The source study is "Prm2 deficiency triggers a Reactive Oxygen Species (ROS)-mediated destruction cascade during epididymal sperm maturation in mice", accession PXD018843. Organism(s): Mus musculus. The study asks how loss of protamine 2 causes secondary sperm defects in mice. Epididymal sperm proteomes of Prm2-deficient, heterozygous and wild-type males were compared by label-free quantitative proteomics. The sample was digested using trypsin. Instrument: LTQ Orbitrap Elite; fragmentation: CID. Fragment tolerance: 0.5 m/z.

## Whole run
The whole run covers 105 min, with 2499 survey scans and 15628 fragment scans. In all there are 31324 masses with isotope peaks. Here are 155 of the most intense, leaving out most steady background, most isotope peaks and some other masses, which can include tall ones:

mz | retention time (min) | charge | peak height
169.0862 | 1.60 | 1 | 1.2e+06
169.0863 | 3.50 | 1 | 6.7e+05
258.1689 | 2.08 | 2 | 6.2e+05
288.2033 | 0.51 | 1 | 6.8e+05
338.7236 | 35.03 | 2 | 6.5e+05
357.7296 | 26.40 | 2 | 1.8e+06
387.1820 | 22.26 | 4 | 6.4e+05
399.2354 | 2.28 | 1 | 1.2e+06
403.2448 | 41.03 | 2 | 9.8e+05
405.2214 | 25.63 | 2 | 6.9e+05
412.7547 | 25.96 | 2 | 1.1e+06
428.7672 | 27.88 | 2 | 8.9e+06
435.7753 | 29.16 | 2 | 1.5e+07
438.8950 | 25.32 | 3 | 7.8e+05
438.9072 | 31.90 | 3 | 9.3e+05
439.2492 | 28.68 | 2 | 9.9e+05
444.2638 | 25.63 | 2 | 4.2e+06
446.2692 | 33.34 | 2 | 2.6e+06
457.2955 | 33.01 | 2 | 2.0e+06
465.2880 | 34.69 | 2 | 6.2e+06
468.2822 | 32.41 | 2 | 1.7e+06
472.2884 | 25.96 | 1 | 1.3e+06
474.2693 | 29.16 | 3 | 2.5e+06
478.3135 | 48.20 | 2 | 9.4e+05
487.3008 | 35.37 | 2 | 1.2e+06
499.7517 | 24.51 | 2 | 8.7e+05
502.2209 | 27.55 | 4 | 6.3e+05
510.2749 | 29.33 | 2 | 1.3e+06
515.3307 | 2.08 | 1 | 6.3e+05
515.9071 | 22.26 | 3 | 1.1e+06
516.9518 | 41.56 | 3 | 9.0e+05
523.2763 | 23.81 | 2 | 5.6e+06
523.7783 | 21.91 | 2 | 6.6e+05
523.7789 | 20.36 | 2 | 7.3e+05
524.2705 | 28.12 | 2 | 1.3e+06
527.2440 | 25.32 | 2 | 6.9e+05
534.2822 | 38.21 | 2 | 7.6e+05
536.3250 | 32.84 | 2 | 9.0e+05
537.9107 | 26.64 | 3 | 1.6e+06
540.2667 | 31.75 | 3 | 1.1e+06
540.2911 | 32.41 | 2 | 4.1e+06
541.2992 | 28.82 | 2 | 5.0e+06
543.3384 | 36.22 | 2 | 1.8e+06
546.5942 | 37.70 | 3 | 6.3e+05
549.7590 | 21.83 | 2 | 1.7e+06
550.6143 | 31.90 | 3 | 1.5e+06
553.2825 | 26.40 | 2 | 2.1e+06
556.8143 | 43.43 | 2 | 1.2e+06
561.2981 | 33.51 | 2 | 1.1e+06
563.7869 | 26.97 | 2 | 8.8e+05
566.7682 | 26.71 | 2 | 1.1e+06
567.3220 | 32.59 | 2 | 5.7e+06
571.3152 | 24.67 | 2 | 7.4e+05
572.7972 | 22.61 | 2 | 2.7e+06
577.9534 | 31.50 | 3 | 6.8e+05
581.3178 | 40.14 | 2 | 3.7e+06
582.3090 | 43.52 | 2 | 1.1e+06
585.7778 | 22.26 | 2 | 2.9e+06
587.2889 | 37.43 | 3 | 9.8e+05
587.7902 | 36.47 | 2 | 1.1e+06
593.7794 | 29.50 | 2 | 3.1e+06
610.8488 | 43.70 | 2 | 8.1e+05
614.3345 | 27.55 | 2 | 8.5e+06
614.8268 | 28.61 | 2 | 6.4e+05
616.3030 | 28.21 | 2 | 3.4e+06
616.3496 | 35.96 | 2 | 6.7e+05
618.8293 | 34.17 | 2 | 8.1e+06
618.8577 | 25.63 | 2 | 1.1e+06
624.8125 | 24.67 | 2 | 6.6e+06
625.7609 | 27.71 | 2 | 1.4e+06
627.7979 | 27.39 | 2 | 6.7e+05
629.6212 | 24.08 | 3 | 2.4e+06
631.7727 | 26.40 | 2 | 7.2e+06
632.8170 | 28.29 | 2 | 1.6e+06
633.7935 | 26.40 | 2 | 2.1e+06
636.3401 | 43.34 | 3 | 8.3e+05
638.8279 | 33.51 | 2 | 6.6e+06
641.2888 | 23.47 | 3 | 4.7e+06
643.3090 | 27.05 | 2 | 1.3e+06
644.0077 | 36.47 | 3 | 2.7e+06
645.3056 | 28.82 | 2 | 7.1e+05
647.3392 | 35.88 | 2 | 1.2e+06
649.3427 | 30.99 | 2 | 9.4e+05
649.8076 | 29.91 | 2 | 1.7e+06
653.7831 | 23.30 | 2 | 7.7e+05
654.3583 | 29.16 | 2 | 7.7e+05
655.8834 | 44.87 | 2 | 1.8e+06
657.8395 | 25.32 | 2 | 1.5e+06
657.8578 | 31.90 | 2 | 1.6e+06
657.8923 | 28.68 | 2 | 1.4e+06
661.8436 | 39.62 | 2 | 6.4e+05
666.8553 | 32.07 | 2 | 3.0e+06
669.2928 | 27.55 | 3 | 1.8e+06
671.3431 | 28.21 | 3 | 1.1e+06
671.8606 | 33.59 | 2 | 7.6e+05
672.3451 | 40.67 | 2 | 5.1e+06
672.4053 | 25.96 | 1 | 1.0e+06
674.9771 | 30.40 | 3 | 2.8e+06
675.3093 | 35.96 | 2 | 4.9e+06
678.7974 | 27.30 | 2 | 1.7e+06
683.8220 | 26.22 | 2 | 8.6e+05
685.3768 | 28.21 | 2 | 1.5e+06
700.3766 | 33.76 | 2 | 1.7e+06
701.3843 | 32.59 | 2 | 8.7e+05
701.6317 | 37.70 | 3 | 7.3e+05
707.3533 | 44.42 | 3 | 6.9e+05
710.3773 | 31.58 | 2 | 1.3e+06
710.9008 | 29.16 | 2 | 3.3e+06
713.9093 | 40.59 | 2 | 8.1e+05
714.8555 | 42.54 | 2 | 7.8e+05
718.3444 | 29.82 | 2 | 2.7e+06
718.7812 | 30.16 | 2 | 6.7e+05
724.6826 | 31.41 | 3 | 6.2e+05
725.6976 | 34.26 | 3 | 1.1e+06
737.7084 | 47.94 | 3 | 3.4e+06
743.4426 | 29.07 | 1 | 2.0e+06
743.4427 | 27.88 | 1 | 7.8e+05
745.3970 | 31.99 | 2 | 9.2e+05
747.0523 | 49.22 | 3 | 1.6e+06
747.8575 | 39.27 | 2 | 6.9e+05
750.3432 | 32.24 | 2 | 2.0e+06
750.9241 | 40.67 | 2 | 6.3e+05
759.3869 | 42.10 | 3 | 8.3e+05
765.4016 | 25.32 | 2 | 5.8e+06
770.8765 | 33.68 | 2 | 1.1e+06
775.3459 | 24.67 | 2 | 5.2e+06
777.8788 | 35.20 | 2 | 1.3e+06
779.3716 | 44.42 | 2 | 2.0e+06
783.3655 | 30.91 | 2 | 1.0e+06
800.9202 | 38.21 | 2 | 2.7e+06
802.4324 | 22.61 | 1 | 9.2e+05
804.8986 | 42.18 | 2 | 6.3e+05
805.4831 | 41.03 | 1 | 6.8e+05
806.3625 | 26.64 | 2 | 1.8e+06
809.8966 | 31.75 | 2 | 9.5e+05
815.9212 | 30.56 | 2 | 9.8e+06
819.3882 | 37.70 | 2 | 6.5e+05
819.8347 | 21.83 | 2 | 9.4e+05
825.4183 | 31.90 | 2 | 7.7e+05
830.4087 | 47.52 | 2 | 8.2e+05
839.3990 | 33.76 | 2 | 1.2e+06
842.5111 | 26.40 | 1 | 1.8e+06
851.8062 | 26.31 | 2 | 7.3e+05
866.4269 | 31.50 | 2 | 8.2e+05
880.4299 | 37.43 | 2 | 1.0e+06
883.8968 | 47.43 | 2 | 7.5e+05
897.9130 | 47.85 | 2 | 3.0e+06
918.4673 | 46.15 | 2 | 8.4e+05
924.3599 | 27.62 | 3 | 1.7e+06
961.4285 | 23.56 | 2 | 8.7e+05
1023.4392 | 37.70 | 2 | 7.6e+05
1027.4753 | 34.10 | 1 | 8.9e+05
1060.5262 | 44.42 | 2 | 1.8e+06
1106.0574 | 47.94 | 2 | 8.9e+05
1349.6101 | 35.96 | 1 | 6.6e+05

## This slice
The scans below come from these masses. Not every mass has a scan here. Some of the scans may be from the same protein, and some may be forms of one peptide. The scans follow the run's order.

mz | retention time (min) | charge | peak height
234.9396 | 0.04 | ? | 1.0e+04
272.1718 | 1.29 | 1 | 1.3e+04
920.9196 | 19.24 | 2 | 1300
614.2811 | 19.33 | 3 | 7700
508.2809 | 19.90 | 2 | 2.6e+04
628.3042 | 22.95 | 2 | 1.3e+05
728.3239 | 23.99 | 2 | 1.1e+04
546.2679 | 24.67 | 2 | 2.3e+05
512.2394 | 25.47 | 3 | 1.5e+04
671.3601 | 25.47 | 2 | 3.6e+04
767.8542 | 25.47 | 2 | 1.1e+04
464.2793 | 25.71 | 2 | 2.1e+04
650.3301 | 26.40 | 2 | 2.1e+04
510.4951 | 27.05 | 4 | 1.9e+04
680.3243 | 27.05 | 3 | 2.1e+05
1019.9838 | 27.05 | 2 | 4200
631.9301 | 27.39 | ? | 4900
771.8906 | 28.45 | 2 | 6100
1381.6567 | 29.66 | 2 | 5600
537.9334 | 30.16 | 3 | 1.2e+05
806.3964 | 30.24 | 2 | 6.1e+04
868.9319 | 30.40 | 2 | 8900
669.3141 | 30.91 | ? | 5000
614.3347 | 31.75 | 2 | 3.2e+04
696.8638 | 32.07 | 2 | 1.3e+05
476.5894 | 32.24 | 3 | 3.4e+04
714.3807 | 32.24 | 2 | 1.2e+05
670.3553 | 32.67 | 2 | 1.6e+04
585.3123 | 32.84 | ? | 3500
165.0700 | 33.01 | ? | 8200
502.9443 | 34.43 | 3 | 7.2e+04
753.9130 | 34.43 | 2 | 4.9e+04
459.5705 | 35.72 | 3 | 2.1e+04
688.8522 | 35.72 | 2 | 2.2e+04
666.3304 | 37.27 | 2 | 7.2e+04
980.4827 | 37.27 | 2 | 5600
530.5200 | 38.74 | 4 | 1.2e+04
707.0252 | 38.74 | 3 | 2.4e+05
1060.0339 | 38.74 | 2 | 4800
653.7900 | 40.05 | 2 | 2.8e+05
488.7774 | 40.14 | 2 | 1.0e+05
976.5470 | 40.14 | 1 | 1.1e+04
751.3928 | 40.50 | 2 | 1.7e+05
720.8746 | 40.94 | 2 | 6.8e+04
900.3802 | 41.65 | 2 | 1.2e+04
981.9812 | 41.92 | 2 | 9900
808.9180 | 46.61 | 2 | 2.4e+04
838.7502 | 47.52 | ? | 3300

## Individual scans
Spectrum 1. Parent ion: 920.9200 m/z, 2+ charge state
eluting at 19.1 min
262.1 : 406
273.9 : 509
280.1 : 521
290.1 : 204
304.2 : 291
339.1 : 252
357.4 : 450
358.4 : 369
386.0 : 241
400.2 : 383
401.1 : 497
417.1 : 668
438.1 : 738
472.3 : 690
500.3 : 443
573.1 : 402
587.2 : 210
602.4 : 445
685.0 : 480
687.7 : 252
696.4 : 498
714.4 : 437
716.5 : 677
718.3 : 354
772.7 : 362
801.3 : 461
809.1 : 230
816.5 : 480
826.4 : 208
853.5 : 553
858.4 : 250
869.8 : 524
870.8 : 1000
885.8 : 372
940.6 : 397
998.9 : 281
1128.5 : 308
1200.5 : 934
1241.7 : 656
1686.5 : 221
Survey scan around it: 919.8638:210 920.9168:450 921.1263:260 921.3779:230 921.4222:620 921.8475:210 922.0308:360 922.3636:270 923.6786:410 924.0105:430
Assigned peaks: 500.3 -> y5; 869.8 -> y9; 1241.7 -> y13; 357.4 -> b3 +LKD; 472.3 -> b4 +D; 339.1 -> b3-H2O; 826.4 -> b8-NH3; 772.7 -> y8 or b7
Rank 1: LKDDQDGAEPSANSVSAH (99%)
Source protein: Spermatogenesis-associated protein 20 (Spata20, Q80YT5)

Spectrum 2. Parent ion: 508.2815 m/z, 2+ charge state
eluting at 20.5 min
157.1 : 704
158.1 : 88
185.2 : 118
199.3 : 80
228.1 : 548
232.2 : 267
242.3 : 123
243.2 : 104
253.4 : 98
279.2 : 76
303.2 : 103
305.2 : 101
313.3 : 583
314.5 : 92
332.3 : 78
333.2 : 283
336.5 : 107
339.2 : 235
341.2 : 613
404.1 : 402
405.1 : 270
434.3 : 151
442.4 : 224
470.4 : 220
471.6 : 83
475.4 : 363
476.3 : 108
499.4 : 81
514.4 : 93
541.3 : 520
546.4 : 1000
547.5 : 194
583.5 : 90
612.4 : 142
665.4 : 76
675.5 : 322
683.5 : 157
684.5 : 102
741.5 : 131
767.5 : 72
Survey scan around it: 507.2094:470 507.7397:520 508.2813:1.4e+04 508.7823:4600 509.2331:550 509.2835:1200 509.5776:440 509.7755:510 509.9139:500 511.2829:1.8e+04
Assigned peaks: 232.2 -> y2 +GR; 333.2 -> y3 +T; 404.1 -> y4 +A; 475.4 -> y5 +A; 546.4 -> y6 +A; 675.5 -> y7 +E; 157.1 -> b2 +VG; 228.1 -> b3 +A; 341.2 -> b4 +L; 470.4 -> b5 +E; 541.3 -> b6 +A; 612.4 -> b7 +A; 683.5 -> b8 +A; 665.4 -> b8-H2O; 767.5 -> b9-NH3; 313.3 -> a4; 499.4 -> p-H2O++; 471.6 -> b5 M+1; 476.3 -> y5 M+1; 547.5 -> y6 M+1
Rank 1: VGALEAAATGR (99%)
Source protein: IQ domain-containing protein N (Iqcn, A0A1D5RMD1)

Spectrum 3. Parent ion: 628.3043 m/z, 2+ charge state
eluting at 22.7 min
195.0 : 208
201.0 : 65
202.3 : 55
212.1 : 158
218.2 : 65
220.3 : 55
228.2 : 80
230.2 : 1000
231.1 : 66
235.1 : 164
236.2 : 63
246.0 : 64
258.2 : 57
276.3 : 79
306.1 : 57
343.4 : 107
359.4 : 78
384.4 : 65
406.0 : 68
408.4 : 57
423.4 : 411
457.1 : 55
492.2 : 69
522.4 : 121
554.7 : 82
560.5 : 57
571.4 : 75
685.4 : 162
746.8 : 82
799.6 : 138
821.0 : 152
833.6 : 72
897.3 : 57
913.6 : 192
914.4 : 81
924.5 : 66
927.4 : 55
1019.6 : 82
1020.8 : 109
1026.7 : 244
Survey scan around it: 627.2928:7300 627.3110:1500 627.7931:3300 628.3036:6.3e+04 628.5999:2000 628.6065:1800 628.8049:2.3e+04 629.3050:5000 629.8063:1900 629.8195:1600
Assigned peaks: 276.3 -> y2 +EK; 423.4 -> y3 +M[Oxidation]; 522.4 -> y4 +V; 685.4 -> y5 +Y; 799.6 -> y6 +N; 913.6 -> y7 +N; 1026.7 -> y8 +I; 230.2 -> b2 +TQ; 343.4 -> b3 +I; 571.4 -> b5 +NN; 833.6 -> b7 +YV; 258.2 -> y2-H2O; 212.1 -> b2-H2O; 202.3 -> a2
Rank 1: TQINNYVM[Oxidation]EK (99%)
Source protein: Serine (or cysteine) peptidase inhibitor, clade A, member 1F (Serpina1f, G3X9Z5)

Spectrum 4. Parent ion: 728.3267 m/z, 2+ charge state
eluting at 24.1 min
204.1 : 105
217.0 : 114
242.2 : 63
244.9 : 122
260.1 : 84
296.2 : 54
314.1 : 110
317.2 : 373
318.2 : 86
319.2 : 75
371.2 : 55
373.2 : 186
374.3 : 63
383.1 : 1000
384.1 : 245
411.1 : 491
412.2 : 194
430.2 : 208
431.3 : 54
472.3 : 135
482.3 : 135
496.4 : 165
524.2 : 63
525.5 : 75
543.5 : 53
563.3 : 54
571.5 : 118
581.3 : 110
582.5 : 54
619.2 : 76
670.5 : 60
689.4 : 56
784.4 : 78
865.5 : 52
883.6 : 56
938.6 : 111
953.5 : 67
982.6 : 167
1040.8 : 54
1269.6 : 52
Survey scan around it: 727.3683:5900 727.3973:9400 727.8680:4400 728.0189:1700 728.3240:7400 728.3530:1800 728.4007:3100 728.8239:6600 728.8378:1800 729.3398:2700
Assigned peaks: 482.3 -> y4; 619.2 -> y5 +H; 938.6 -> y8 +GYV; 1269.6 -> y11 +SED
Rank 1: SVSEDGYVHYGDK (65%)
Source protein: Cilia- and flagella-associated protein 161 (Cfap161, Q6P8Y0), if the peptide is right

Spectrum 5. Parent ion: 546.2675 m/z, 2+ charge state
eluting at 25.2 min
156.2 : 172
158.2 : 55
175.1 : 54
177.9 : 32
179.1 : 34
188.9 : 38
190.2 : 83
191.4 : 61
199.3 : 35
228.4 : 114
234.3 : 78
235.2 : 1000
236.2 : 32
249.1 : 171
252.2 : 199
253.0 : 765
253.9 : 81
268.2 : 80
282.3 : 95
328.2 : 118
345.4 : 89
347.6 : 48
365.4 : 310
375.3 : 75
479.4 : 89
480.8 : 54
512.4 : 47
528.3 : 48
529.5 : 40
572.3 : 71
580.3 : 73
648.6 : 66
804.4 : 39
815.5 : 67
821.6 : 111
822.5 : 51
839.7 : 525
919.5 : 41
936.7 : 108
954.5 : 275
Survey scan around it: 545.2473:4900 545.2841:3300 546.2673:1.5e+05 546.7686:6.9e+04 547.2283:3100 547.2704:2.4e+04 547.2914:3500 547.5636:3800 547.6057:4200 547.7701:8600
Assigned peaks: 156.2 -> y1 +H; 253.0 -> y2 +P; 479.4 -> y4 +PE; 580.3 -> y5 +T; 954.5 -> y8 +NLF; 252.2 -> b2 +HN; 365.4 -> b3 +L; 512.4 -> b4 +F; 839.7 -> b7 +TPE; 936.7 -> b8 +P; 234.3 -> b2-H2O; 821.6 -> b7-H2O; 919.5 -> b8-NH3; 235.2 -> y2-H2O or b2-NH3
Rank 1: HNLFTPEPH (99%)
Source protein: Ciliary microtubule inner protein 2A (Cimip2a, Q9D4K5)

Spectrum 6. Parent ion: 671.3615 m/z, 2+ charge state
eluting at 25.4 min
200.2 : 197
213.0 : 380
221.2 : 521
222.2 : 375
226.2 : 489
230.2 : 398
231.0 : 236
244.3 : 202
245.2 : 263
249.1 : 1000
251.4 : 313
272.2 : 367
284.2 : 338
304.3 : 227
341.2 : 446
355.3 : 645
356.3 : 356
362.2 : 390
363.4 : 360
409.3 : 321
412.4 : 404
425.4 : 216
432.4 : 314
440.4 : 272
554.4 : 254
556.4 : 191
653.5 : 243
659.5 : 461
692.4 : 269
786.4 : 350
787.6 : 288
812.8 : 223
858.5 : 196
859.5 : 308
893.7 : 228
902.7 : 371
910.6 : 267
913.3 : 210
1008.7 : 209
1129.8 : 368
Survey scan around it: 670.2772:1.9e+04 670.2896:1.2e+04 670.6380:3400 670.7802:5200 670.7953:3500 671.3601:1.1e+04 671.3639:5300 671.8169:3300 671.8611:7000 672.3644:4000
Assigned peaks: 304.3 -> y2 +ER; 432.4 -> y3 +Q; 659.5 -> y5 +QV; 902.7 -> y7 +NE; 1129.8 -> y10 +AGV; 284.2 -> b3 +LVA; 341.2 -> b4 +G; 440.4 -> b5 +V; 554.4 -> b6 +N; 910.6 -> b9 +EQV; 556.4 -> y10-H2O++; 893.7 -> b9-NH3; 412.4 -> a5
Rank 1: LVAGVNEQVQER (99%)
Source protein: Predicted gene, 61592 (Gm61592, A0ABA7IW14)

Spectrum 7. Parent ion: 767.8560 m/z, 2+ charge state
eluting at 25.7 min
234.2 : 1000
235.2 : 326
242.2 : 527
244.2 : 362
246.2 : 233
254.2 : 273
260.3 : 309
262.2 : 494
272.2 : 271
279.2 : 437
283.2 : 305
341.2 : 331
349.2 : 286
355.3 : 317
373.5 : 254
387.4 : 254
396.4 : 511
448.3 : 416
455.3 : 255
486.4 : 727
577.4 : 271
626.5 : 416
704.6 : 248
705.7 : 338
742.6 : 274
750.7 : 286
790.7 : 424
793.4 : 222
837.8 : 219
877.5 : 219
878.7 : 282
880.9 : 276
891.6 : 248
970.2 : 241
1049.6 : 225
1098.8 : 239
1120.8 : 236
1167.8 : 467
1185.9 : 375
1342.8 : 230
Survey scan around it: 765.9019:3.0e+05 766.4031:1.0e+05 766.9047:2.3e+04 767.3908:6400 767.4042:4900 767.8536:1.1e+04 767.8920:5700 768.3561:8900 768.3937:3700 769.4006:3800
Assigned peaks: 260.3 -> y2 +LK; 373.5 -> y3 +L; 1098.8 -> y9; 1185.9 -> y10 +S; 279.2 -> b2 +YD; 242.2 -> y2-H2O; 355.3 -> y3-H2O
Rank 1: YDASQDEHSELLK (99%)
Source protein: Coiled-coil domain-containing protein 136 (Ccdc136, Q3TVA9)

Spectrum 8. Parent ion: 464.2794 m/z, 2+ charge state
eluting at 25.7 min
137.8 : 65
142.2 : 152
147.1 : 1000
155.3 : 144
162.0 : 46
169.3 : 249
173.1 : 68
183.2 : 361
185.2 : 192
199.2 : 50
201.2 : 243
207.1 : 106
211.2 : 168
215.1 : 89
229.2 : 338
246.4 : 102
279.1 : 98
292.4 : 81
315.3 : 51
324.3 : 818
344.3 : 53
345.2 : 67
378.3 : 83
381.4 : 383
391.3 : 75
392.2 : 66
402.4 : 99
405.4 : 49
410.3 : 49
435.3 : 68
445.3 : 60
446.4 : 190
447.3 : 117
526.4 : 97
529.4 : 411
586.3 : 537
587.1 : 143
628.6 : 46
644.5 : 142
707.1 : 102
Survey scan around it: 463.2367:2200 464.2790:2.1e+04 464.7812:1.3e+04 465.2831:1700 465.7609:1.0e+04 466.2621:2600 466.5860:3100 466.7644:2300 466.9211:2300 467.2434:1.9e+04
Assigned peaks: 147.1 -> y1 +K; 246.4 -> y2 +V; 345.2 -> y3 +V; 529.4 -> y5 +PS; 586.3 -> y6 +G; 229.2 -> b2 +EV; 211.2 -> b2-H2O; 324.3 -> b3-H2O; 201.2 -> a2
Rank 1: EVLGPSVVK (99%)
Source protein: IQ domain-containing protein N (Iqcn, A0A1D5RMD1)

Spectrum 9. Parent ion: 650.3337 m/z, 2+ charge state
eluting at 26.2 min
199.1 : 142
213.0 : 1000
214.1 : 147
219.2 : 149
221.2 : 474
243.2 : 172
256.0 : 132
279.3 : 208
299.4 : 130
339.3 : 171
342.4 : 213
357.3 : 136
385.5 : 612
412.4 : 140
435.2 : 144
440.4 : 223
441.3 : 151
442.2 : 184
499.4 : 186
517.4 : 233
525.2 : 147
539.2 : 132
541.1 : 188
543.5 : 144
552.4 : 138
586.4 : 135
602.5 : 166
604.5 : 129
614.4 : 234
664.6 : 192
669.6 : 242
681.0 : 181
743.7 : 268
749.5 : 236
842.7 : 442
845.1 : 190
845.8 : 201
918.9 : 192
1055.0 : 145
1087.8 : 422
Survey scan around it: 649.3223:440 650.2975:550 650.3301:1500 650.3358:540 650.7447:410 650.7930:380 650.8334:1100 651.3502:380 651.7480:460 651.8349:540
Assigned peaks: 385.5 -> y3 +PIR; 499.4 -> y4 +N; 614.4 -> y5 +D; 743.7 -> y6 +E; 1087.8 -> y9 +ENT; 213.0 -> b2 +VL; 342.4 -> b3 +E; 669.6 -> b6-NH3
Rank 1: VLENTEDNPIR (99%)
Source protein: Cilia- and flagella-associated protein 44 (Cfap44, E9Q5M6)

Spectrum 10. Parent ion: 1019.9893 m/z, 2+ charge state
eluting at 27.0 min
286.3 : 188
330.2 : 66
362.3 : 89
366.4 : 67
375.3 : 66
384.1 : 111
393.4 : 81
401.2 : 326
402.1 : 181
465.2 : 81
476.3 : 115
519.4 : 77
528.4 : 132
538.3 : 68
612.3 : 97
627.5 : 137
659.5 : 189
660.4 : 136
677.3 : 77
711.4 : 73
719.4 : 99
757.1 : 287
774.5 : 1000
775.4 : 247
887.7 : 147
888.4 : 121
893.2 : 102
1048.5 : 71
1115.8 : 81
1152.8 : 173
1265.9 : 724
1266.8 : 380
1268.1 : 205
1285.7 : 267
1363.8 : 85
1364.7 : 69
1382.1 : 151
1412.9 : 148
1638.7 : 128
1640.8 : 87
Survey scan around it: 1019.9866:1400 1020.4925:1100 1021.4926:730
Assigned peaks: 627.5 -> y5; 528.4 -> y8++ +YHQ; 1152.8 -> y9 +P; 1265.9 -> y10 +I; 286.3 -> b2 +RE; 401.2 -> b3 +D; 659.5 -> b5 +EE; 774.5 -> b6 +D; 887.7 -> b7 +I; 1412.9 -> b11; 1363.8 -> y11-NH3; 384.1 -> b3-NH3; 775.4 -> b6 M+1; 1266.8 -> y10 M+1; 1364.7 -> y11-NH3 M+1
Rank 1: REDEEDIPYHQPQQVR (99%)
Source protein: IQ domain-containing protein N (Iqcn, A0A1D5RMD1)

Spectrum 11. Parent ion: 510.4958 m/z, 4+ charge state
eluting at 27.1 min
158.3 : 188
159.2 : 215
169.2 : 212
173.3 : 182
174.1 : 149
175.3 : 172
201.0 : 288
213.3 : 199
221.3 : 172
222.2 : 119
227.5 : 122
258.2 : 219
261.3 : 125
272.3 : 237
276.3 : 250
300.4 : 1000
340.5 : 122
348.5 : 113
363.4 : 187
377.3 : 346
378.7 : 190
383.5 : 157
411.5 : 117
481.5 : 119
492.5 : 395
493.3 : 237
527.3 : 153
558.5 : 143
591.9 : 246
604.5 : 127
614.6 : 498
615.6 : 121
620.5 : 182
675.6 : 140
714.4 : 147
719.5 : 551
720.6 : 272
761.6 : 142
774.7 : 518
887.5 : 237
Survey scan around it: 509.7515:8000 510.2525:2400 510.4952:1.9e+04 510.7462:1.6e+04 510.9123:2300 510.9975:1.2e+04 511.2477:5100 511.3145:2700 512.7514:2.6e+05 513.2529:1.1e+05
Assigned peaks: 175.3 -> y1 +R; 774.7 -> b6; 887.5 -> b7 +I; 158.3 -> y1-NH3; 258.2 -> a2
Rank 1: REDEEDIPYHQPQQVR (85%)
Source protein: IQ domain-containing protein N (Iqcn, A0A1D5RMD1)

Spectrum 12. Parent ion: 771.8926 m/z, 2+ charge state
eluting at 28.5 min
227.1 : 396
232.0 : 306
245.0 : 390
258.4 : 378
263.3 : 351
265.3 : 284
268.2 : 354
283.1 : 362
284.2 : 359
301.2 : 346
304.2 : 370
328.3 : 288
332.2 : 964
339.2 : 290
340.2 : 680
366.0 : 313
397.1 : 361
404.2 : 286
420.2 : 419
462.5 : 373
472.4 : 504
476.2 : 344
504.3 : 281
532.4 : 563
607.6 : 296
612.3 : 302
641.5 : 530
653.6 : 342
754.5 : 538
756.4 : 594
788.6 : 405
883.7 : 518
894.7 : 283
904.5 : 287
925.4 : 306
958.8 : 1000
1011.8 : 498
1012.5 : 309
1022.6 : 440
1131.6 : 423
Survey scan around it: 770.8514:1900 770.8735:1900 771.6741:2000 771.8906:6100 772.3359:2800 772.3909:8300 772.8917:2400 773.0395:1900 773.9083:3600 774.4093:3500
Assigned peaks: 532.4 -> y5; 788.6 -> y7 +QK; 1022.6 -> y9 +PH; 301.2 -> b3 +NVS; 340.2 -> b4-H2O; 504.3 -> b5-NH3
Rank 1: NVSGYPHQKPVM[Oxidation]GL (80%)
Source protein: Luteinizing hormone beta (Lhb, A0A571BEL8), if the peptide is right

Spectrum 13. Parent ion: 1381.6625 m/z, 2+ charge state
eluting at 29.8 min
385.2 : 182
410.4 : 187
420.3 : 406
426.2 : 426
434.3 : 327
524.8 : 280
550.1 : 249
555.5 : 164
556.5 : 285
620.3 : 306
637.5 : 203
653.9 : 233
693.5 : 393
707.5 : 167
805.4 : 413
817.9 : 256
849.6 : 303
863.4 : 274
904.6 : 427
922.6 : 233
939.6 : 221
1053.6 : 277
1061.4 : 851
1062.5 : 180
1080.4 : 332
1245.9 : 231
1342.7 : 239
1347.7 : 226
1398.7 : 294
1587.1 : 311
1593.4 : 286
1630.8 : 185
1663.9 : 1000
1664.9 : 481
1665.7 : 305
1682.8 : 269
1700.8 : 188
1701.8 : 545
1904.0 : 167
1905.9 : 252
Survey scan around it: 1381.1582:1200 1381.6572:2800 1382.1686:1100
Assigned peaks: 420.3 -> y4; 620.3 -> y6 +VT; 849.6 -> y8 +TQ; 1061.4 -> y10 +PD; 1398.7 -> y13 +HEA; 1663.9 -> y16 +PPA; 1700.8 -> b17; 1904.0 -> y18-NH3; 637.5 -> b7-H2O; 1080.4 -> b11-H2O; 1682.8 -> b17-H2O; 1062.5 -> y10 M+1; 1664.9 -> y16 M+1
Rank 1: ASSAPLQGEQEPPAHEAPDTQVTSASR at M+1 (90%)
Source protein: Calcium-binding tyrosine phosphorylation-regulated protein (Cabyr, Q9D424)

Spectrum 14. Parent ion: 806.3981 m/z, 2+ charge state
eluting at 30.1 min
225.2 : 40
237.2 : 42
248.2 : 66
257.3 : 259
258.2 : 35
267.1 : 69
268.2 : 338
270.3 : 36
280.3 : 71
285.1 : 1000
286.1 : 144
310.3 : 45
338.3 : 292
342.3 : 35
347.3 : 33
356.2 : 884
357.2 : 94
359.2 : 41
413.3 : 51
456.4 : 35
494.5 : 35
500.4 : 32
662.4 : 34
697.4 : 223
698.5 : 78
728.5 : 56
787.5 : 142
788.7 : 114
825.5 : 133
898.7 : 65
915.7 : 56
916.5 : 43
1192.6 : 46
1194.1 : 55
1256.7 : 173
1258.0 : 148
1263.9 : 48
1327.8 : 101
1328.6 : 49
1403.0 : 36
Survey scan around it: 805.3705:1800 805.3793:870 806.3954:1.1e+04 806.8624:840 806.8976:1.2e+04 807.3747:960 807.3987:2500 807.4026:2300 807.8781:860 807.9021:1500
Assigned peaks: 248.2 -> y2 +TK; 347.3 -> y3 +V; 494.5 -> y4 +M[Oxidation]; 787.5 -> y7 +PPV; 915.7 -> y8 +Q; 1256.7 -> y11 +PED; 1327.8 -> y12 +A; 285.1 -> b2 +FH; 356.2 -> b3 +A; 697.4 -> b6 +PED; 825.5 -> b7 +Q; 413.3 -> b7++; 898.7 -> y8-NH3; 267.1 -> b2-H2O; 338.3 -> b3-H2O; 257.3 -> a2; 357.2 -> b3 M+1; 698.5 -> b6 M+1
Rank 1: FHAPEDQPPVM[Oxidation]VTK (99%)
Source protein: IQ domain-containing protein N (Iqcn, A0A1D5RMD1)

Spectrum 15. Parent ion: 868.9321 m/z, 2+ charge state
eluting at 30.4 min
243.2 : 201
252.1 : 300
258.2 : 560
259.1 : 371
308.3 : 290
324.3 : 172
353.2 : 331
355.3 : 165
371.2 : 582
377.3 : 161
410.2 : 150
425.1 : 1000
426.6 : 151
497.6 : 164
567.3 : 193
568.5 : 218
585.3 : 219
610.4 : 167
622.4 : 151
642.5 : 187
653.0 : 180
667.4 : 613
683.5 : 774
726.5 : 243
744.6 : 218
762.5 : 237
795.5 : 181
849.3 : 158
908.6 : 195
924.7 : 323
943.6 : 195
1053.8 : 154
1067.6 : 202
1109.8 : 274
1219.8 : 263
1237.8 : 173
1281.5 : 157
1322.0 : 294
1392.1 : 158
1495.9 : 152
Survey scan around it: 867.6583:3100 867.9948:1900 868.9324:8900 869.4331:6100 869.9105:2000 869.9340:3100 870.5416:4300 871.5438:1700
Assigned peaks: 425.1 -> y3 +LHR; 683.5 -> y5 +EE; 924.7 -> y7 +LQ; 1109.8 -> y9 +GQ; 1237.8 -> y10 +Q; 1495.9 -> y12 +EE; 371.2 -> b3 +LQE; 1219.8 -> y10-H2O; 353.2 -> b3-H2O; 610.4 -> b5-H2O; 667.4 -> b6-H2O; 795.5 -> b7-H2O; 908.6 -> b8-H2O
Rank 1: LQEEQGQLQEELHR (98%)
Source protein: Coiled-coil domain-containing protein 136 (Ccdc136, Q3TVA9)

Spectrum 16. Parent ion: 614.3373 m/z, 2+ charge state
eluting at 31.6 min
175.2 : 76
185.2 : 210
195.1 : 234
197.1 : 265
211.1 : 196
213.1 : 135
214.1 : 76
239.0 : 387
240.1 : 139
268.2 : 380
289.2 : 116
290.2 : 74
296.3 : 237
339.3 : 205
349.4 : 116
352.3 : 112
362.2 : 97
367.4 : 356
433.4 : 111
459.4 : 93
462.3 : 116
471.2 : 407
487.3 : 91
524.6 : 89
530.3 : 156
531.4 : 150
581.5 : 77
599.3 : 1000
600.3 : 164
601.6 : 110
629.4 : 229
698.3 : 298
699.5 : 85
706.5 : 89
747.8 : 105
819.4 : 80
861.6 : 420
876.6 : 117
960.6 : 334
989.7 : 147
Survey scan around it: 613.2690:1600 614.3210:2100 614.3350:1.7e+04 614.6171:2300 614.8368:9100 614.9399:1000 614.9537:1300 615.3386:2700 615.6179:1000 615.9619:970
Assigned peaks: 599.3 -> y5; 698.3 -> y6 +V; 861.6 -> y7 +Y; 960.6 -> y8 +V; 268.2 -> b3 +APV; 367.4 -> b4 +V; 530.3 -> b5 +Y; 629.4 -> b6 +V; 581.5 -> y5-H2O; 349.4 -> b4-H2O; 339.3 -> a4; 600.3 -> y5 M+1
Rank 1: APVVYVPPEEK (90%)
Source protein: Stabilizer of axonemal microtubules 1 (Saxo1, B1AXP3)

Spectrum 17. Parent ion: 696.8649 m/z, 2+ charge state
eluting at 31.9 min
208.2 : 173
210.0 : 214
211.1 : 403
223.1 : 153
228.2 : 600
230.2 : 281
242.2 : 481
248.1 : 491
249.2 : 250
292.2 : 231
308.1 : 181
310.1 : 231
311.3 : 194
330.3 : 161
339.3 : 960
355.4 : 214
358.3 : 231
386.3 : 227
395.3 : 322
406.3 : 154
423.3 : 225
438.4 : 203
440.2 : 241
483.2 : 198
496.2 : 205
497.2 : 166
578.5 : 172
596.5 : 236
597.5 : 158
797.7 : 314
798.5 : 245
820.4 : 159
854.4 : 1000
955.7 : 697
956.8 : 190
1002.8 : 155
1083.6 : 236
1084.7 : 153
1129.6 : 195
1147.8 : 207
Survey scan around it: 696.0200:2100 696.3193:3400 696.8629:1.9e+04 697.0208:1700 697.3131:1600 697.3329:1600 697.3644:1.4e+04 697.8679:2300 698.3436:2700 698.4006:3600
Assigned peaks: 248.1 -> y2 +TK; 395.3 -> y3 +M[Oxidation]; 496.2 -> y4 +T; 797.7 -> y7 +PGF; 854.4 -> y8 +G; 955.7 -> y9 +T; 1083.6 -> y10 +Q; 310.1 -> b3 +VPL; 438.4 -> b4 +Q; 596.5 -> b6 +TG; 230.2 -> y2-H2O; 292.2 -> b3-H2O; 578.5 -> b6-H2O; 956.8 -> y9 M+1; 1084.7 -> y10 M+1
Rank 1: VPLQTGPGFTM[Oxidation]TK (99%)
Source protein: IQ domain-containing protein N (Iqcn, A0A1D5RMD1)

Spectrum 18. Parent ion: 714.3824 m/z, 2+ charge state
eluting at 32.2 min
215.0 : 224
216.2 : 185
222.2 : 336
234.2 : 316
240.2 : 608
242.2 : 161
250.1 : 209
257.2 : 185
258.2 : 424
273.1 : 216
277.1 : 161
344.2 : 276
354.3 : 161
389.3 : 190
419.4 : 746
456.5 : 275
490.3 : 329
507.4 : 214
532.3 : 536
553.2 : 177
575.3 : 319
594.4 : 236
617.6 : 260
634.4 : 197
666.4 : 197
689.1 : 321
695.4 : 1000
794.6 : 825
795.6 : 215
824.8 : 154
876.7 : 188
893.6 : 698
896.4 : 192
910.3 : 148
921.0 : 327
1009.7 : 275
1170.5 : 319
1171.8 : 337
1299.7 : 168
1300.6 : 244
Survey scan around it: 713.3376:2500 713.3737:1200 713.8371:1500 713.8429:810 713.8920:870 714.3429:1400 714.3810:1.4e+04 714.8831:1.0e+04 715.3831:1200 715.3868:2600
Assigned peaks: 234.2 -> y2 +SK; 419.4 -> y4 +GQ; 532.3 -> y5 +L; 695.4 -> y6 +Y; 794.6 -> y7 +V; 893.6 -> y8 +V; 1170.5 -> y10 +NY; 1299.7 -> y11 +E; 258.2 -> b2 +KE; 634.4 -> b5 +NYV; 896.4 -> b7 +VY; 1009.7 -> b8 +L; 240.2 -> b2-H2O; 354.3 -> b3-H2O; 507.4 -> a4; 344.2 -> a3 or y3-H2O; 795.6 -> y7 M+1
Rank 1: KENYVVYLGQSK (99%)
Source protein: Urokinase-type plasminogen activator (Plau, P06869)

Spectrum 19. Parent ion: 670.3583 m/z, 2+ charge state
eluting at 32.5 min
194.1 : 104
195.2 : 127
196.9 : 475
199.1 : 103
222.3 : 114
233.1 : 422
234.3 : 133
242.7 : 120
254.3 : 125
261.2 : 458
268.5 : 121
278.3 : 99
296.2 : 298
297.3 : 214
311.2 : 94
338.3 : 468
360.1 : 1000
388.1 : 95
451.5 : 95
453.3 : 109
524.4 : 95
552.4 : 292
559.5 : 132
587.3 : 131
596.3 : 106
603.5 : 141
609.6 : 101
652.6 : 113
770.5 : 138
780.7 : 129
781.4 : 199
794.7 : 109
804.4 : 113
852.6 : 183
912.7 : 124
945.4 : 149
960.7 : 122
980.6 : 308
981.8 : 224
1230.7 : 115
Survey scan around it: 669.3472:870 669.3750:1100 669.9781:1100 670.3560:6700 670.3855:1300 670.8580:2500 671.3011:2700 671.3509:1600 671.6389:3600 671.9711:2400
Assigned peaks: 338.3 -> y2 +YR; 451.5 -> y3 +I; 552.4 -> y4 +T; 781.4 -> y6 +TQ; 852.6 -> y7 +A; 980.6 -> y8 +Q; 261.2 -> b2 +M[Oxidation]L; 360.1 -> b3 +V; 559.5 -> b5 +QA; 770.5 -> b7-H2O; 233.1 -> a2; 981.8 -> y8 M+1
Rank 1: M[Oxidation]LVQATQTIYR (99%)
Source protein: Dynein axonemal heavy chain 3 (Dnah3, Q8BW94)

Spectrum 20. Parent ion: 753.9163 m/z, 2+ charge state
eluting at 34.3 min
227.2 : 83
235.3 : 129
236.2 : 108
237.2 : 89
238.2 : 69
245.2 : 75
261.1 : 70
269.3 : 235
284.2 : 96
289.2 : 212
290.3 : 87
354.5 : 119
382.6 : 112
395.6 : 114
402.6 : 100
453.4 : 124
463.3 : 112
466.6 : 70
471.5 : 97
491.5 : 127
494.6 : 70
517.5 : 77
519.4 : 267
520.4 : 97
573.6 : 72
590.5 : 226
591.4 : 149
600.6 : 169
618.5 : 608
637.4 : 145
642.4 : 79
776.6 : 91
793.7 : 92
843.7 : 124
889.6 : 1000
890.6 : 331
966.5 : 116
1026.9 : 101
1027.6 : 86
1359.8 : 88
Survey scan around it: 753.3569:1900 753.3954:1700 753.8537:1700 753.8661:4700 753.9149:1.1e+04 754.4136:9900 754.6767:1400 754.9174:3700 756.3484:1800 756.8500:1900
Assigned peaks: 289.2 -> y2 +NR; 402.6 -> y3 +I; 889.6 -> y7; 1026.9 -> y8 +H; 618.5 -> b7; 843.7 -> b9 +PQ; 463.3 -> b6-H2O; 600.6 -> b7-H2O; 453.4 -> a6; 890.6 -> y7 M+1
Rank 1: VPGGGLHPQYVINR (90%)
Source protein: IQ domain-containing protein N (Iqcn, A0A1D5RMD1)

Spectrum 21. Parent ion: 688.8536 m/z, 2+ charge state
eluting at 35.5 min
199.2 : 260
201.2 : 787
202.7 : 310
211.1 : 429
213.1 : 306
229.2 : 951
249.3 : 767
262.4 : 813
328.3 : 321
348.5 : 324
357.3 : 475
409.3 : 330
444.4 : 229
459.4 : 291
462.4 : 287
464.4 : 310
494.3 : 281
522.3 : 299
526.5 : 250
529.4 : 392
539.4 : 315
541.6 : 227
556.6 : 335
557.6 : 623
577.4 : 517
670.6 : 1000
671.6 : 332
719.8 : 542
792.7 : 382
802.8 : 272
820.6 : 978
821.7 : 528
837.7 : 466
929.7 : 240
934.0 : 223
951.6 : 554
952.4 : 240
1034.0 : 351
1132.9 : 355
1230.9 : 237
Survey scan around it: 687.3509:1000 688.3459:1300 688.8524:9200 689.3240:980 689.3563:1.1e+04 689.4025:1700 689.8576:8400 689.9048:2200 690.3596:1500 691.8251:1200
Assigned peaks: 459.4 -> y3 +HFR; 556.6 -> y4 +P; 719.8 -> y5 +Y; 820.6 -> y6 +T; 934.0 -> y7 +L; 229.2 -> b2 +VE; 357.3 -> b3 +Q; 444.4 -> b4 +S; 557.6 -> b5 +L; 201.2 -> a2
Rank 1: VEQSLTYPHFR (99%)
Source protein: Serine (or cysteine) peptidase inhibitor, clade A, member 1F (Serpina1f, G3X9Z5)

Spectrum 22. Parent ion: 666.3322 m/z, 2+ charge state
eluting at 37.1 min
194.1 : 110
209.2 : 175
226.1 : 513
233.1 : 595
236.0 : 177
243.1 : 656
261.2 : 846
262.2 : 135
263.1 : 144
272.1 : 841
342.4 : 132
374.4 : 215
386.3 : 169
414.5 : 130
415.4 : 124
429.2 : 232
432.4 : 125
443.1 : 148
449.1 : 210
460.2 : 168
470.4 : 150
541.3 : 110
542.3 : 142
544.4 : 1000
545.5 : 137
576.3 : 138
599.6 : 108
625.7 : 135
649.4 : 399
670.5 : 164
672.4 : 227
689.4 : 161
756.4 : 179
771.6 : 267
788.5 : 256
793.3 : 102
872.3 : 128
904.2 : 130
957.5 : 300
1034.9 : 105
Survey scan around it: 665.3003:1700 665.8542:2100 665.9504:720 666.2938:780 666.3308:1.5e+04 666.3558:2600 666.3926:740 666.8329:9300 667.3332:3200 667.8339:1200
Assigned peaks: 272.1 -> y2 +PR; 386.3 -> y3 +N; 443.1 -> y4 +G; 544.4 -> y5 +T; 756.4 -> y7 +LV; 243.1 -> b2 +NQ; 429.2 -> b3 +W; 576.3 -> b4 +M[Oxidation]; 689.4 -> b5 +L; 788.5 -> b6 +V; 226.1 -> b2-NH3; 672.4 -> b5-NH3; 872.3 -> b7-NH3
Rank 1: NQWM[Oxidation]LVTGNPR (99%)
Source protein: Cilia- and flagella-associated protein 161 (Cfap161, Q6P8Y0)

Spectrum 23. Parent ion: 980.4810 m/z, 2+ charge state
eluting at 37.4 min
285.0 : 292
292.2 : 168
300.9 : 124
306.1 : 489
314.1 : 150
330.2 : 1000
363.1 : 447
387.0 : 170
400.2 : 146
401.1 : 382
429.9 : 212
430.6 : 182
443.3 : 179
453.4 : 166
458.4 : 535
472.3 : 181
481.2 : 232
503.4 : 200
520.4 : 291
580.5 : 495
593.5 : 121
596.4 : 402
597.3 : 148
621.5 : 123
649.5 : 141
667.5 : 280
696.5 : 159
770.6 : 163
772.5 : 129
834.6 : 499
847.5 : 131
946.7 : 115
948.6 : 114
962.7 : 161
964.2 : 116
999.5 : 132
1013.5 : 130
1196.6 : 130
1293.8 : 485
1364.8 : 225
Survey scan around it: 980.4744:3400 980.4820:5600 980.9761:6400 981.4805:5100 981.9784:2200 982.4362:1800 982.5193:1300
Assigned peaks: 503.4 -> y4; 834.6 -> y7 +TTE; 948.6 -> y8 +N; 1196.6 -> y10 +FT; 1293.8 -> y11 +P; 1364.8 -> y12 +A; 596.4 -> b5; 667.5 -> b6 +A; 649.5 -> b6-H2O; 453.4 -> a4; 597.3 -> b5 M+1
Rank 1: FPVHDAPFTNTTEVQEK (90%)
Source protein: Stabilizer of axonemal microtubules 1 (Saxo1, B1AXP3)

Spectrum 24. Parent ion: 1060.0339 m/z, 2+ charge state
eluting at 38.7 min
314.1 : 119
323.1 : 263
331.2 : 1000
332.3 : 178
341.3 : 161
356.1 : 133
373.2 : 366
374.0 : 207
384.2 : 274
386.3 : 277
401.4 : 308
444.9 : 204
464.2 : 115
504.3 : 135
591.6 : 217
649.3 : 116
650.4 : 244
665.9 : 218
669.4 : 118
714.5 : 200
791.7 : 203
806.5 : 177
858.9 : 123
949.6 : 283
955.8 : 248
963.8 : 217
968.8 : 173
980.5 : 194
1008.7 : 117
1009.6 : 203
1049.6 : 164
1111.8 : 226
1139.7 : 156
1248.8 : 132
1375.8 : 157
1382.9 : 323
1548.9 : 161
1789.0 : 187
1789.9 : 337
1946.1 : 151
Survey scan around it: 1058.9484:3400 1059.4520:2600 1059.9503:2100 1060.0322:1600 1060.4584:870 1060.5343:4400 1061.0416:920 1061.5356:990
Assigned peaks: 331.2 -> y3 +VGR; 1111.8 -> y10; 1248.8 -> y11 +H; 401.4 -> b3 +RDE; 1008.7 -> b8; 665.9 -> b11++ +PPQ; 1789.0 -> b15; 1946.1 -> y17-NH3; 384.2 -> b3-NH3; 373.2 -> a3; 649.3 -> a5; 980.5 -> a8
Rank 1: RDEYLPPHPPQETLDVGR (90%)
Source protein: Ciliary microtubule inner protein 2A (Cimip2a, Q9D4K5)

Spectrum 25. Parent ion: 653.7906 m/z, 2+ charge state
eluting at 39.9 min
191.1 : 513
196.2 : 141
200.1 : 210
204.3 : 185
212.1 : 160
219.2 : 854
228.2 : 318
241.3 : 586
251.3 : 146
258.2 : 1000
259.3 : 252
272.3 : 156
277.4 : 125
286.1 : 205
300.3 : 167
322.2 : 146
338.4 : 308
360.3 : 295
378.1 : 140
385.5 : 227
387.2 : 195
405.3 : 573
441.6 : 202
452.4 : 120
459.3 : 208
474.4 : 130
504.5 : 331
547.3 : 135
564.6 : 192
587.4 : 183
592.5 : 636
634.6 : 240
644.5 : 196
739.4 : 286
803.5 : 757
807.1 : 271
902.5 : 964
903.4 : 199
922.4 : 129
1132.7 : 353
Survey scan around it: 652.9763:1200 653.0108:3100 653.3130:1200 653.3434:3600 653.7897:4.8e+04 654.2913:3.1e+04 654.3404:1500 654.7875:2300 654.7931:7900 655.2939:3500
Assigned peaks: 338.4 -> y2 +YR; 452.4 -> y3 +N; 803.5 -> y6 +M[Oxidation]GM[Oxidation]; 902.5 -> y7 +V; 219.2 -> b2 +FA; 405.3 -> b3 +W; 504.5 -> b4 +V; 1132.7 -> b9; 387.2 -> b3-H2O; 903.4 -> y7 M+1
Rank 1: FAWVM[Oxidation]GM[Oxidation]NYR (99%)
Source protein: Ciliary microtubule inner protein 2A (Cimip2a, Q9D4K5)

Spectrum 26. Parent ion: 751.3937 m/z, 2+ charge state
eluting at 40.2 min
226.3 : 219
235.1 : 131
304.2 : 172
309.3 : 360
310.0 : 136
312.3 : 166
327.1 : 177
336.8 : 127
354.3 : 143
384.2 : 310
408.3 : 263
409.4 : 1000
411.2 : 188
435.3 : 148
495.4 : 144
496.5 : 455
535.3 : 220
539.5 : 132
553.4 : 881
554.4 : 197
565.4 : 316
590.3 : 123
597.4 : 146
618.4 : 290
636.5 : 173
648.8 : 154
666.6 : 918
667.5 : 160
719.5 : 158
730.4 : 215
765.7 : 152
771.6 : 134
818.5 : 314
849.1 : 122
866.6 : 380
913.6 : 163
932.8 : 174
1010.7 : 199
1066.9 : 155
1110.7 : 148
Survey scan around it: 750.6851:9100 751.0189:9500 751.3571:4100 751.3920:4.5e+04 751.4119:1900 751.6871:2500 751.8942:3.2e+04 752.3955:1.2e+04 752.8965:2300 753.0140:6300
Assigned peaks: 312.3 -> y2 +HR; 409.4 -> y3 +P; 496.5 -> y4 +S; 553.4 -> y5 +G; 666.6 -> y6 +L; 765.7 -> y7 +V; 866.6 -> y8 +T; 354.3 -> b3 +[Gln->pyro-Glu]-QEL; 411.2 -> b4 +G; 565.4 -> b6 +PG; 636.5 -> b7 +A; 535.3 -> y5-H2O; 618.4 -> b7-H2O; 719.5 -> b8-H2O; 818.5 -> b9-H2O; 554.4 -> y5 M+1; 667.5 -> y6 M+1
Rank 1: [Gln->pyro-Glu]-QELGPGATVLGSPHR (99%)
Source protein: Actin-like 11 (Actl11, Q9D5V1)

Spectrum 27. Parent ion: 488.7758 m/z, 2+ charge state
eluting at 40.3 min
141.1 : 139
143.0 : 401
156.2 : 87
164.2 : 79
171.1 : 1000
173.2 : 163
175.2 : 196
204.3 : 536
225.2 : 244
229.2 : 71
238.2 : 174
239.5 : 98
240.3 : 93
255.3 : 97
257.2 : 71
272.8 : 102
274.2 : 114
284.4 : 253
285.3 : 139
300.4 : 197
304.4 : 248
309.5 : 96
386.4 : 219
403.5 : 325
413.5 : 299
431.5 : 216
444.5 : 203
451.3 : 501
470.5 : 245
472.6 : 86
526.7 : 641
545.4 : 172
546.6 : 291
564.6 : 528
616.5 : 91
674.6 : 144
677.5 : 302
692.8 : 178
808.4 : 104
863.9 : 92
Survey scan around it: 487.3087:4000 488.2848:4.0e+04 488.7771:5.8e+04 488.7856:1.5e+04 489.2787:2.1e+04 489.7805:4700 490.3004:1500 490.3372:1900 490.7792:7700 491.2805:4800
Assigned peaks: 175.2 -> y1 +R; 304.4 -> y2 +E; 451.3 -> y3 +F; 564.6 -> y4 +L; 677.5 -> y5 +I; 171.1 -> b2 +VA; 300.4 -> b3 +E; 413.5 -> b4 +I; 526.7 -> b5 +L
Rank 1: VAEILFER (98%)
Source protein: Actin-like 11 (Actl11, Q9D5V1)

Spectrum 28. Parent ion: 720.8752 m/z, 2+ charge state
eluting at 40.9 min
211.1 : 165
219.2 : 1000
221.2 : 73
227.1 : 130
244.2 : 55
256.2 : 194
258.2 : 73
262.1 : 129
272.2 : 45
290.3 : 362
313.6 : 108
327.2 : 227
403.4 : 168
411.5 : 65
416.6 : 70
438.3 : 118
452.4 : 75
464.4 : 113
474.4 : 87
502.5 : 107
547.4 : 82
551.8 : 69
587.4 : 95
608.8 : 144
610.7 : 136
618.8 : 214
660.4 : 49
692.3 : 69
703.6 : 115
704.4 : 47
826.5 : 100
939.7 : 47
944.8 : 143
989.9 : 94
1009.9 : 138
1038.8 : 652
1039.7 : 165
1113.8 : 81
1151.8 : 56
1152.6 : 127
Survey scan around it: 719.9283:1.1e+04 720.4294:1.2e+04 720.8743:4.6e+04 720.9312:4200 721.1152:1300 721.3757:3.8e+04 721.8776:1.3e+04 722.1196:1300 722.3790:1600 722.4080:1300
Assigned peaks: 452.4 -> y4; 610.7 -> y6 +GT; 826.5 -> y8 +DT; 939.7 -> y9 +I; 1038.8 -> y10 +V; 1151.8 -> y11 +I; 219.2 -> b2 +M[Oxidation]A; 290.3 -> b3 +A; 403.4 -> b4 +I; 502.5 -> b5 +V; 989.9 -> b10; 272.2 -> b3-H2O; 262.1 -> a3; 474.4 -> a5; 1039.7 -> y10 M+1
Rank 1: M[Oxidation]AAIVIDTGTGFTK (99%)
Source protein: Actin-like 11 (Actl11, Q9D5V1)

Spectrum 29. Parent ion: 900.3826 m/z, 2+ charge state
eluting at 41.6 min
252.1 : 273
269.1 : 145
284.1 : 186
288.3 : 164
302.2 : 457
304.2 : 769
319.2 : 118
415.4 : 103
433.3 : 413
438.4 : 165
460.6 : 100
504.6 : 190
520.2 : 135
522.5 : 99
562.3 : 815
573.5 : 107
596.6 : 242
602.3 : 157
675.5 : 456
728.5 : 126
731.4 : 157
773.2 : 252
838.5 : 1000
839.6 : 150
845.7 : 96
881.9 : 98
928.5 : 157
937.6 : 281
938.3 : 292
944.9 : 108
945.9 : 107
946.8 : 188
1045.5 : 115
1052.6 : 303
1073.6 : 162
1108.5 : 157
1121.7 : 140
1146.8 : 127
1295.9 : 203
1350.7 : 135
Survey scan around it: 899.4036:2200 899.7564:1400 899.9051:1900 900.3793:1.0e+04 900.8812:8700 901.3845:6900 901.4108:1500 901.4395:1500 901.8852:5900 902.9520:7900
Assigned peaks: 304.2 -> y2 +ER; 433.3 -> y3 +E; 562.3 -> y4 +E; 675.5 -> y5 +L; 838.5 -> y6 +Y; 937.6 -> y7 +V; 1052.6 -> y8 +D; 319.2 -> b3 +M[Oxidation]GN; 415.4 -> y3-H2O; 302.2 -> b3-NH3; 602.3 -> b5-NH3; 731.4 -> b6-NH3; 1108.5 -> b9-NH3; 1350.7 -> b11-NH3; 839.6 -> y6 M+1
Rank 1: M[Oxidation]GNWNEDVYLEEER (99%)
Source protein: Cilia- and flagella-associated protein 161 (Cfap161, Q6P8Y0)

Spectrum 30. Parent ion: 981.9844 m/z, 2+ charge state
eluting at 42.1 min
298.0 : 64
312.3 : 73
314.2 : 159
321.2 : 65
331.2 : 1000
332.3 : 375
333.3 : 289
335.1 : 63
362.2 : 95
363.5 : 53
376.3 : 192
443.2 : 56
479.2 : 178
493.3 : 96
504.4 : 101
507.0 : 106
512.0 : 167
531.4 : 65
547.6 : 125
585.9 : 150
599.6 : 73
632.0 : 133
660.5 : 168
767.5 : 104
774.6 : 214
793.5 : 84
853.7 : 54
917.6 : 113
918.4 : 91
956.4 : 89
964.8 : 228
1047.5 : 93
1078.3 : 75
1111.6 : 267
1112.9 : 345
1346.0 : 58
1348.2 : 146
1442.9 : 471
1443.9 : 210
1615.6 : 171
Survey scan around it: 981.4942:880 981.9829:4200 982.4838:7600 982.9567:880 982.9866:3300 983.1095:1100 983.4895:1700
Assigned peaks: 331.2 -> y3 +VGR; 660.5 -> y6 +TLD; 917.6 -> y8 +QE; 1111.6 -> y10 +PP; 1346.0 -> y12 +PH; 1442.9 -> y13 +P; 314.2 -> y3-NH3; 547.6 -> y10-H2O++; 493.3 -> a4; 1443.9 -> y13 M+1
Rank 1: DEYLPPHPPQETLDVGR (90%)
Source protein: Ciliary microtubule inner protein 2A (Cimip2a, Q9D4K5)

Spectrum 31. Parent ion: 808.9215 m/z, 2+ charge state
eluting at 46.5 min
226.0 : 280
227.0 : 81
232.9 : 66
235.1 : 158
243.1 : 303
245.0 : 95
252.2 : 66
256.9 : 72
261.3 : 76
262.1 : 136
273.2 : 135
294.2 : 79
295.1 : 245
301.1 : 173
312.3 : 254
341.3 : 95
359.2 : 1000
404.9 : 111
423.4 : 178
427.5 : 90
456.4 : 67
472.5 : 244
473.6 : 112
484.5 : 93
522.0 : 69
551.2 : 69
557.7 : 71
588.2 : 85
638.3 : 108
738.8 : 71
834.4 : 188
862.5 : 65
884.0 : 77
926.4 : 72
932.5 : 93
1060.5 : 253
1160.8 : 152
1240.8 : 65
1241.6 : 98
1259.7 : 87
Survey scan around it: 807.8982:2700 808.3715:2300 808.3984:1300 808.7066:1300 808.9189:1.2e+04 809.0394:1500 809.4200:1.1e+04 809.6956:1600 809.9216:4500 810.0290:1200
Assigned peaks: 262.1 -> y2 +DK; 359.2 -> y3 +P; 932.5 -> y8; 1060.5 -> y9 +Q; 243.1 -> b2 +NQ; 245.0 -> y2-NH3; 341.3 -> y3-H2O; 522.0 -> y9-H2O++; 226.0 -> b2-NH3; 312.3 -> b3-H2O; 1240.8 -> b11-H2O; 1241.6 -> b11-NH3
Rank 1: NQSQVQVDFVLPDK (90%)
Source protein: Actin-like 11 (Actl11, Q9D5V1)

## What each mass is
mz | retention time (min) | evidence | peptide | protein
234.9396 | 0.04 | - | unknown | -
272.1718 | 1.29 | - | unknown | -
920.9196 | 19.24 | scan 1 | LKDDQDGAEPSANSVSAH | Spata20
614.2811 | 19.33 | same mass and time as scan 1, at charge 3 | LKDDQDGAEPSANSVSAH | Spata20
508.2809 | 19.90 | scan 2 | VGALEAAATGR | Iqcn
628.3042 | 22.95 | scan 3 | TQINNYVM[Oxidation]EK | Serpina1f
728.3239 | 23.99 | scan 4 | SVSEDGYVHYGDK (uncertain) | Cfap161, if the peptide is right
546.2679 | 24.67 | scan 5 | HNLFTPEPH | Cimip2a
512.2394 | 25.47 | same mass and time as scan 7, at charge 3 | YDASQDEHSELLK | Ccdc136
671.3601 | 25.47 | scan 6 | LVAGVNEQVQER | Predicted gene, 61592 (A0ABA7IW14)
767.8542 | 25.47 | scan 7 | YDASQDEHSELLK | Ccdc136
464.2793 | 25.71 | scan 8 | EVLGPSVVK | Iqcn
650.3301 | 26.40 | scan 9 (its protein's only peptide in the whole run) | VLENTEDNPIR | Cfap44 (rests on one peptide)
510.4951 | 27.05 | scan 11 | REDEEDIPYHQPQQVR | Iqcn
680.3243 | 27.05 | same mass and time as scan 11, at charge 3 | REDEEDIPYHQPQQVR | Iqcn
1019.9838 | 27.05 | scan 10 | REDEEDIPYHQPQQVR | Iqcn
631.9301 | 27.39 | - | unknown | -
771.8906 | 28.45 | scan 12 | NVSGYPHQKPVM[Oxidation]GL (uncertain) | Lhb, if the peptide is right
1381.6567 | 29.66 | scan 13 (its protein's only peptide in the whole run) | ASSAPLQGEQEPPAHEAPDTQVTSASR at M+1 | Cabyr (rests on one peptide)
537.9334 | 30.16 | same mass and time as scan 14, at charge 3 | FHAPEDQPPVM[Oxidation]VTK | Iqcn
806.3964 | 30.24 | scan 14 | FHAPEDQPPVM[Oxidation]VTK | Iqcn
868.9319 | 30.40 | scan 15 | LQEEQGQLQEELHR | Ccdc136
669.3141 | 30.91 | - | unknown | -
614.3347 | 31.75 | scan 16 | APVVYVPPEEK | Saxo1
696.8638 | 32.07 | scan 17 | VPLQTGPGFTM[Oxidation]TK | Iqcn
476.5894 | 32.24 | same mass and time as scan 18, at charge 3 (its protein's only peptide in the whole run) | KENYVVYLGQSK | Plau (rests on one peptide)
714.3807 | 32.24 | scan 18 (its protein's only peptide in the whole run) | KENYVVYLGQSK | Plau (rests on one peptide)
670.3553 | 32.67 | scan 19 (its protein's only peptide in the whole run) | M[Oxidation]LVQATQTIYR | Dnah3 (rests on one peptide)
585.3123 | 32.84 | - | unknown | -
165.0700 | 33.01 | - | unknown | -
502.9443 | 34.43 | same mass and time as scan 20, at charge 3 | VPGGGLHPQYVINR | Iqcn
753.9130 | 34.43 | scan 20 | VPGGGLHPQYVINR | Iqcn
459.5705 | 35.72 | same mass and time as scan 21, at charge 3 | VEQSLTYPHFR | Serpina1f
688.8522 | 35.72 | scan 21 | VEQSLTYPHFR | Serpina1f
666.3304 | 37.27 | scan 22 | NQWM[Oxidation]LVTGNPR | Cfap161
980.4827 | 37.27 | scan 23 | FPVHDAPFTNTTEVQEK | Saxo1
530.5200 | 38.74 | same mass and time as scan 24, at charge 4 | RDEYLPPHPPQETLDVGR | Cimip2a
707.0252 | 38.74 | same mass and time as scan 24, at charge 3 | RDEYLPPHPPQETLDVGR | Cimip2a
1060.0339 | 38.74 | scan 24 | RDEYLPPHPPQETLDVGR | Cimip2a
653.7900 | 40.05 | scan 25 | FAWVM[Oxidation]GM[Oxidation]NYR | Cimip2a
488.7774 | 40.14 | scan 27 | VAEILFER | Actl11
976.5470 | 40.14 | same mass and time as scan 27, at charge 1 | VAEILFER | Actl11
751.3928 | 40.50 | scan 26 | [Gln->pyro-Glu]-QELGPGATVLGSPHR | Actl11
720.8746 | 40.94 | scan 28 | M[Oxidation]AAIVIDTGTGFTK | Actl11
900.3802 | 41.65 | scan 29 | M[Oxidation]GNWNEDVYLEEER | Cfap161
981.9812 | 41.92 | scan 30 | DEYLPPHPPQETLDVGR | Cimip2a
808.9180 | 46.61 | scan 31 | NQSQVQVDFVLPDK | Actl11
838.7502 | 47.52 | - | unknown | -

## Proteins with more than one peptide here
- Scans 2, 8, 10, 11, 14, 17 and 20: 6 peptides of IQ domain-containing protein N (Iqcn, A0A1D5RMD1). These scans cover residues 138-167, 191-204, 245-255, 393-405 and 975-983 of its 1437 residues.
- Scans 3 and 21: 2 peptides of Serine (or cysteine) peptidase inhibitor, clade A, member 1F (Serpina1f, G3X9Z5). These scans cover residues 173-182 and 282-292 of its 411 residues.
- Scans 5, 24, 25 and 30: 4 peptides of Ciliary microtubule inner protein 2A (Cimip2a, Q9D4K5). These scans cover residues 7-15, 183-200 and 228-237 of its 319 residues.
- Scans 7 and 15: 2 peptides of Coiled-coil domain-containing protein 136 (Ccdc136, Q3TVA9). These scans cover residues 376-388 and 572-585 of its 1136 residues.
- Scans 16 and 23: 2 peptides of Stabilizer of axonemal microtubules 1 (Saxo1, B1AXP3). These scans cover residues 263-279 and 292-302 of its 476 residues.
- Scans 22 and 29: 2 peptides of Cilia- and flagella-associated protein 161 (Cfap161, Q6P8Y0). These scans cover residues 12-25 and 265-275 of its 303 residues. Scan 4 may belong here too.
- Scans 26, 27, 28 and 31: 4 peptides of Actin-like 11 (Actl11, Q9D5V1). These scans cover residues 858-871, 962-969, 1070-1083 and 1153-1167 of its 1207 residues.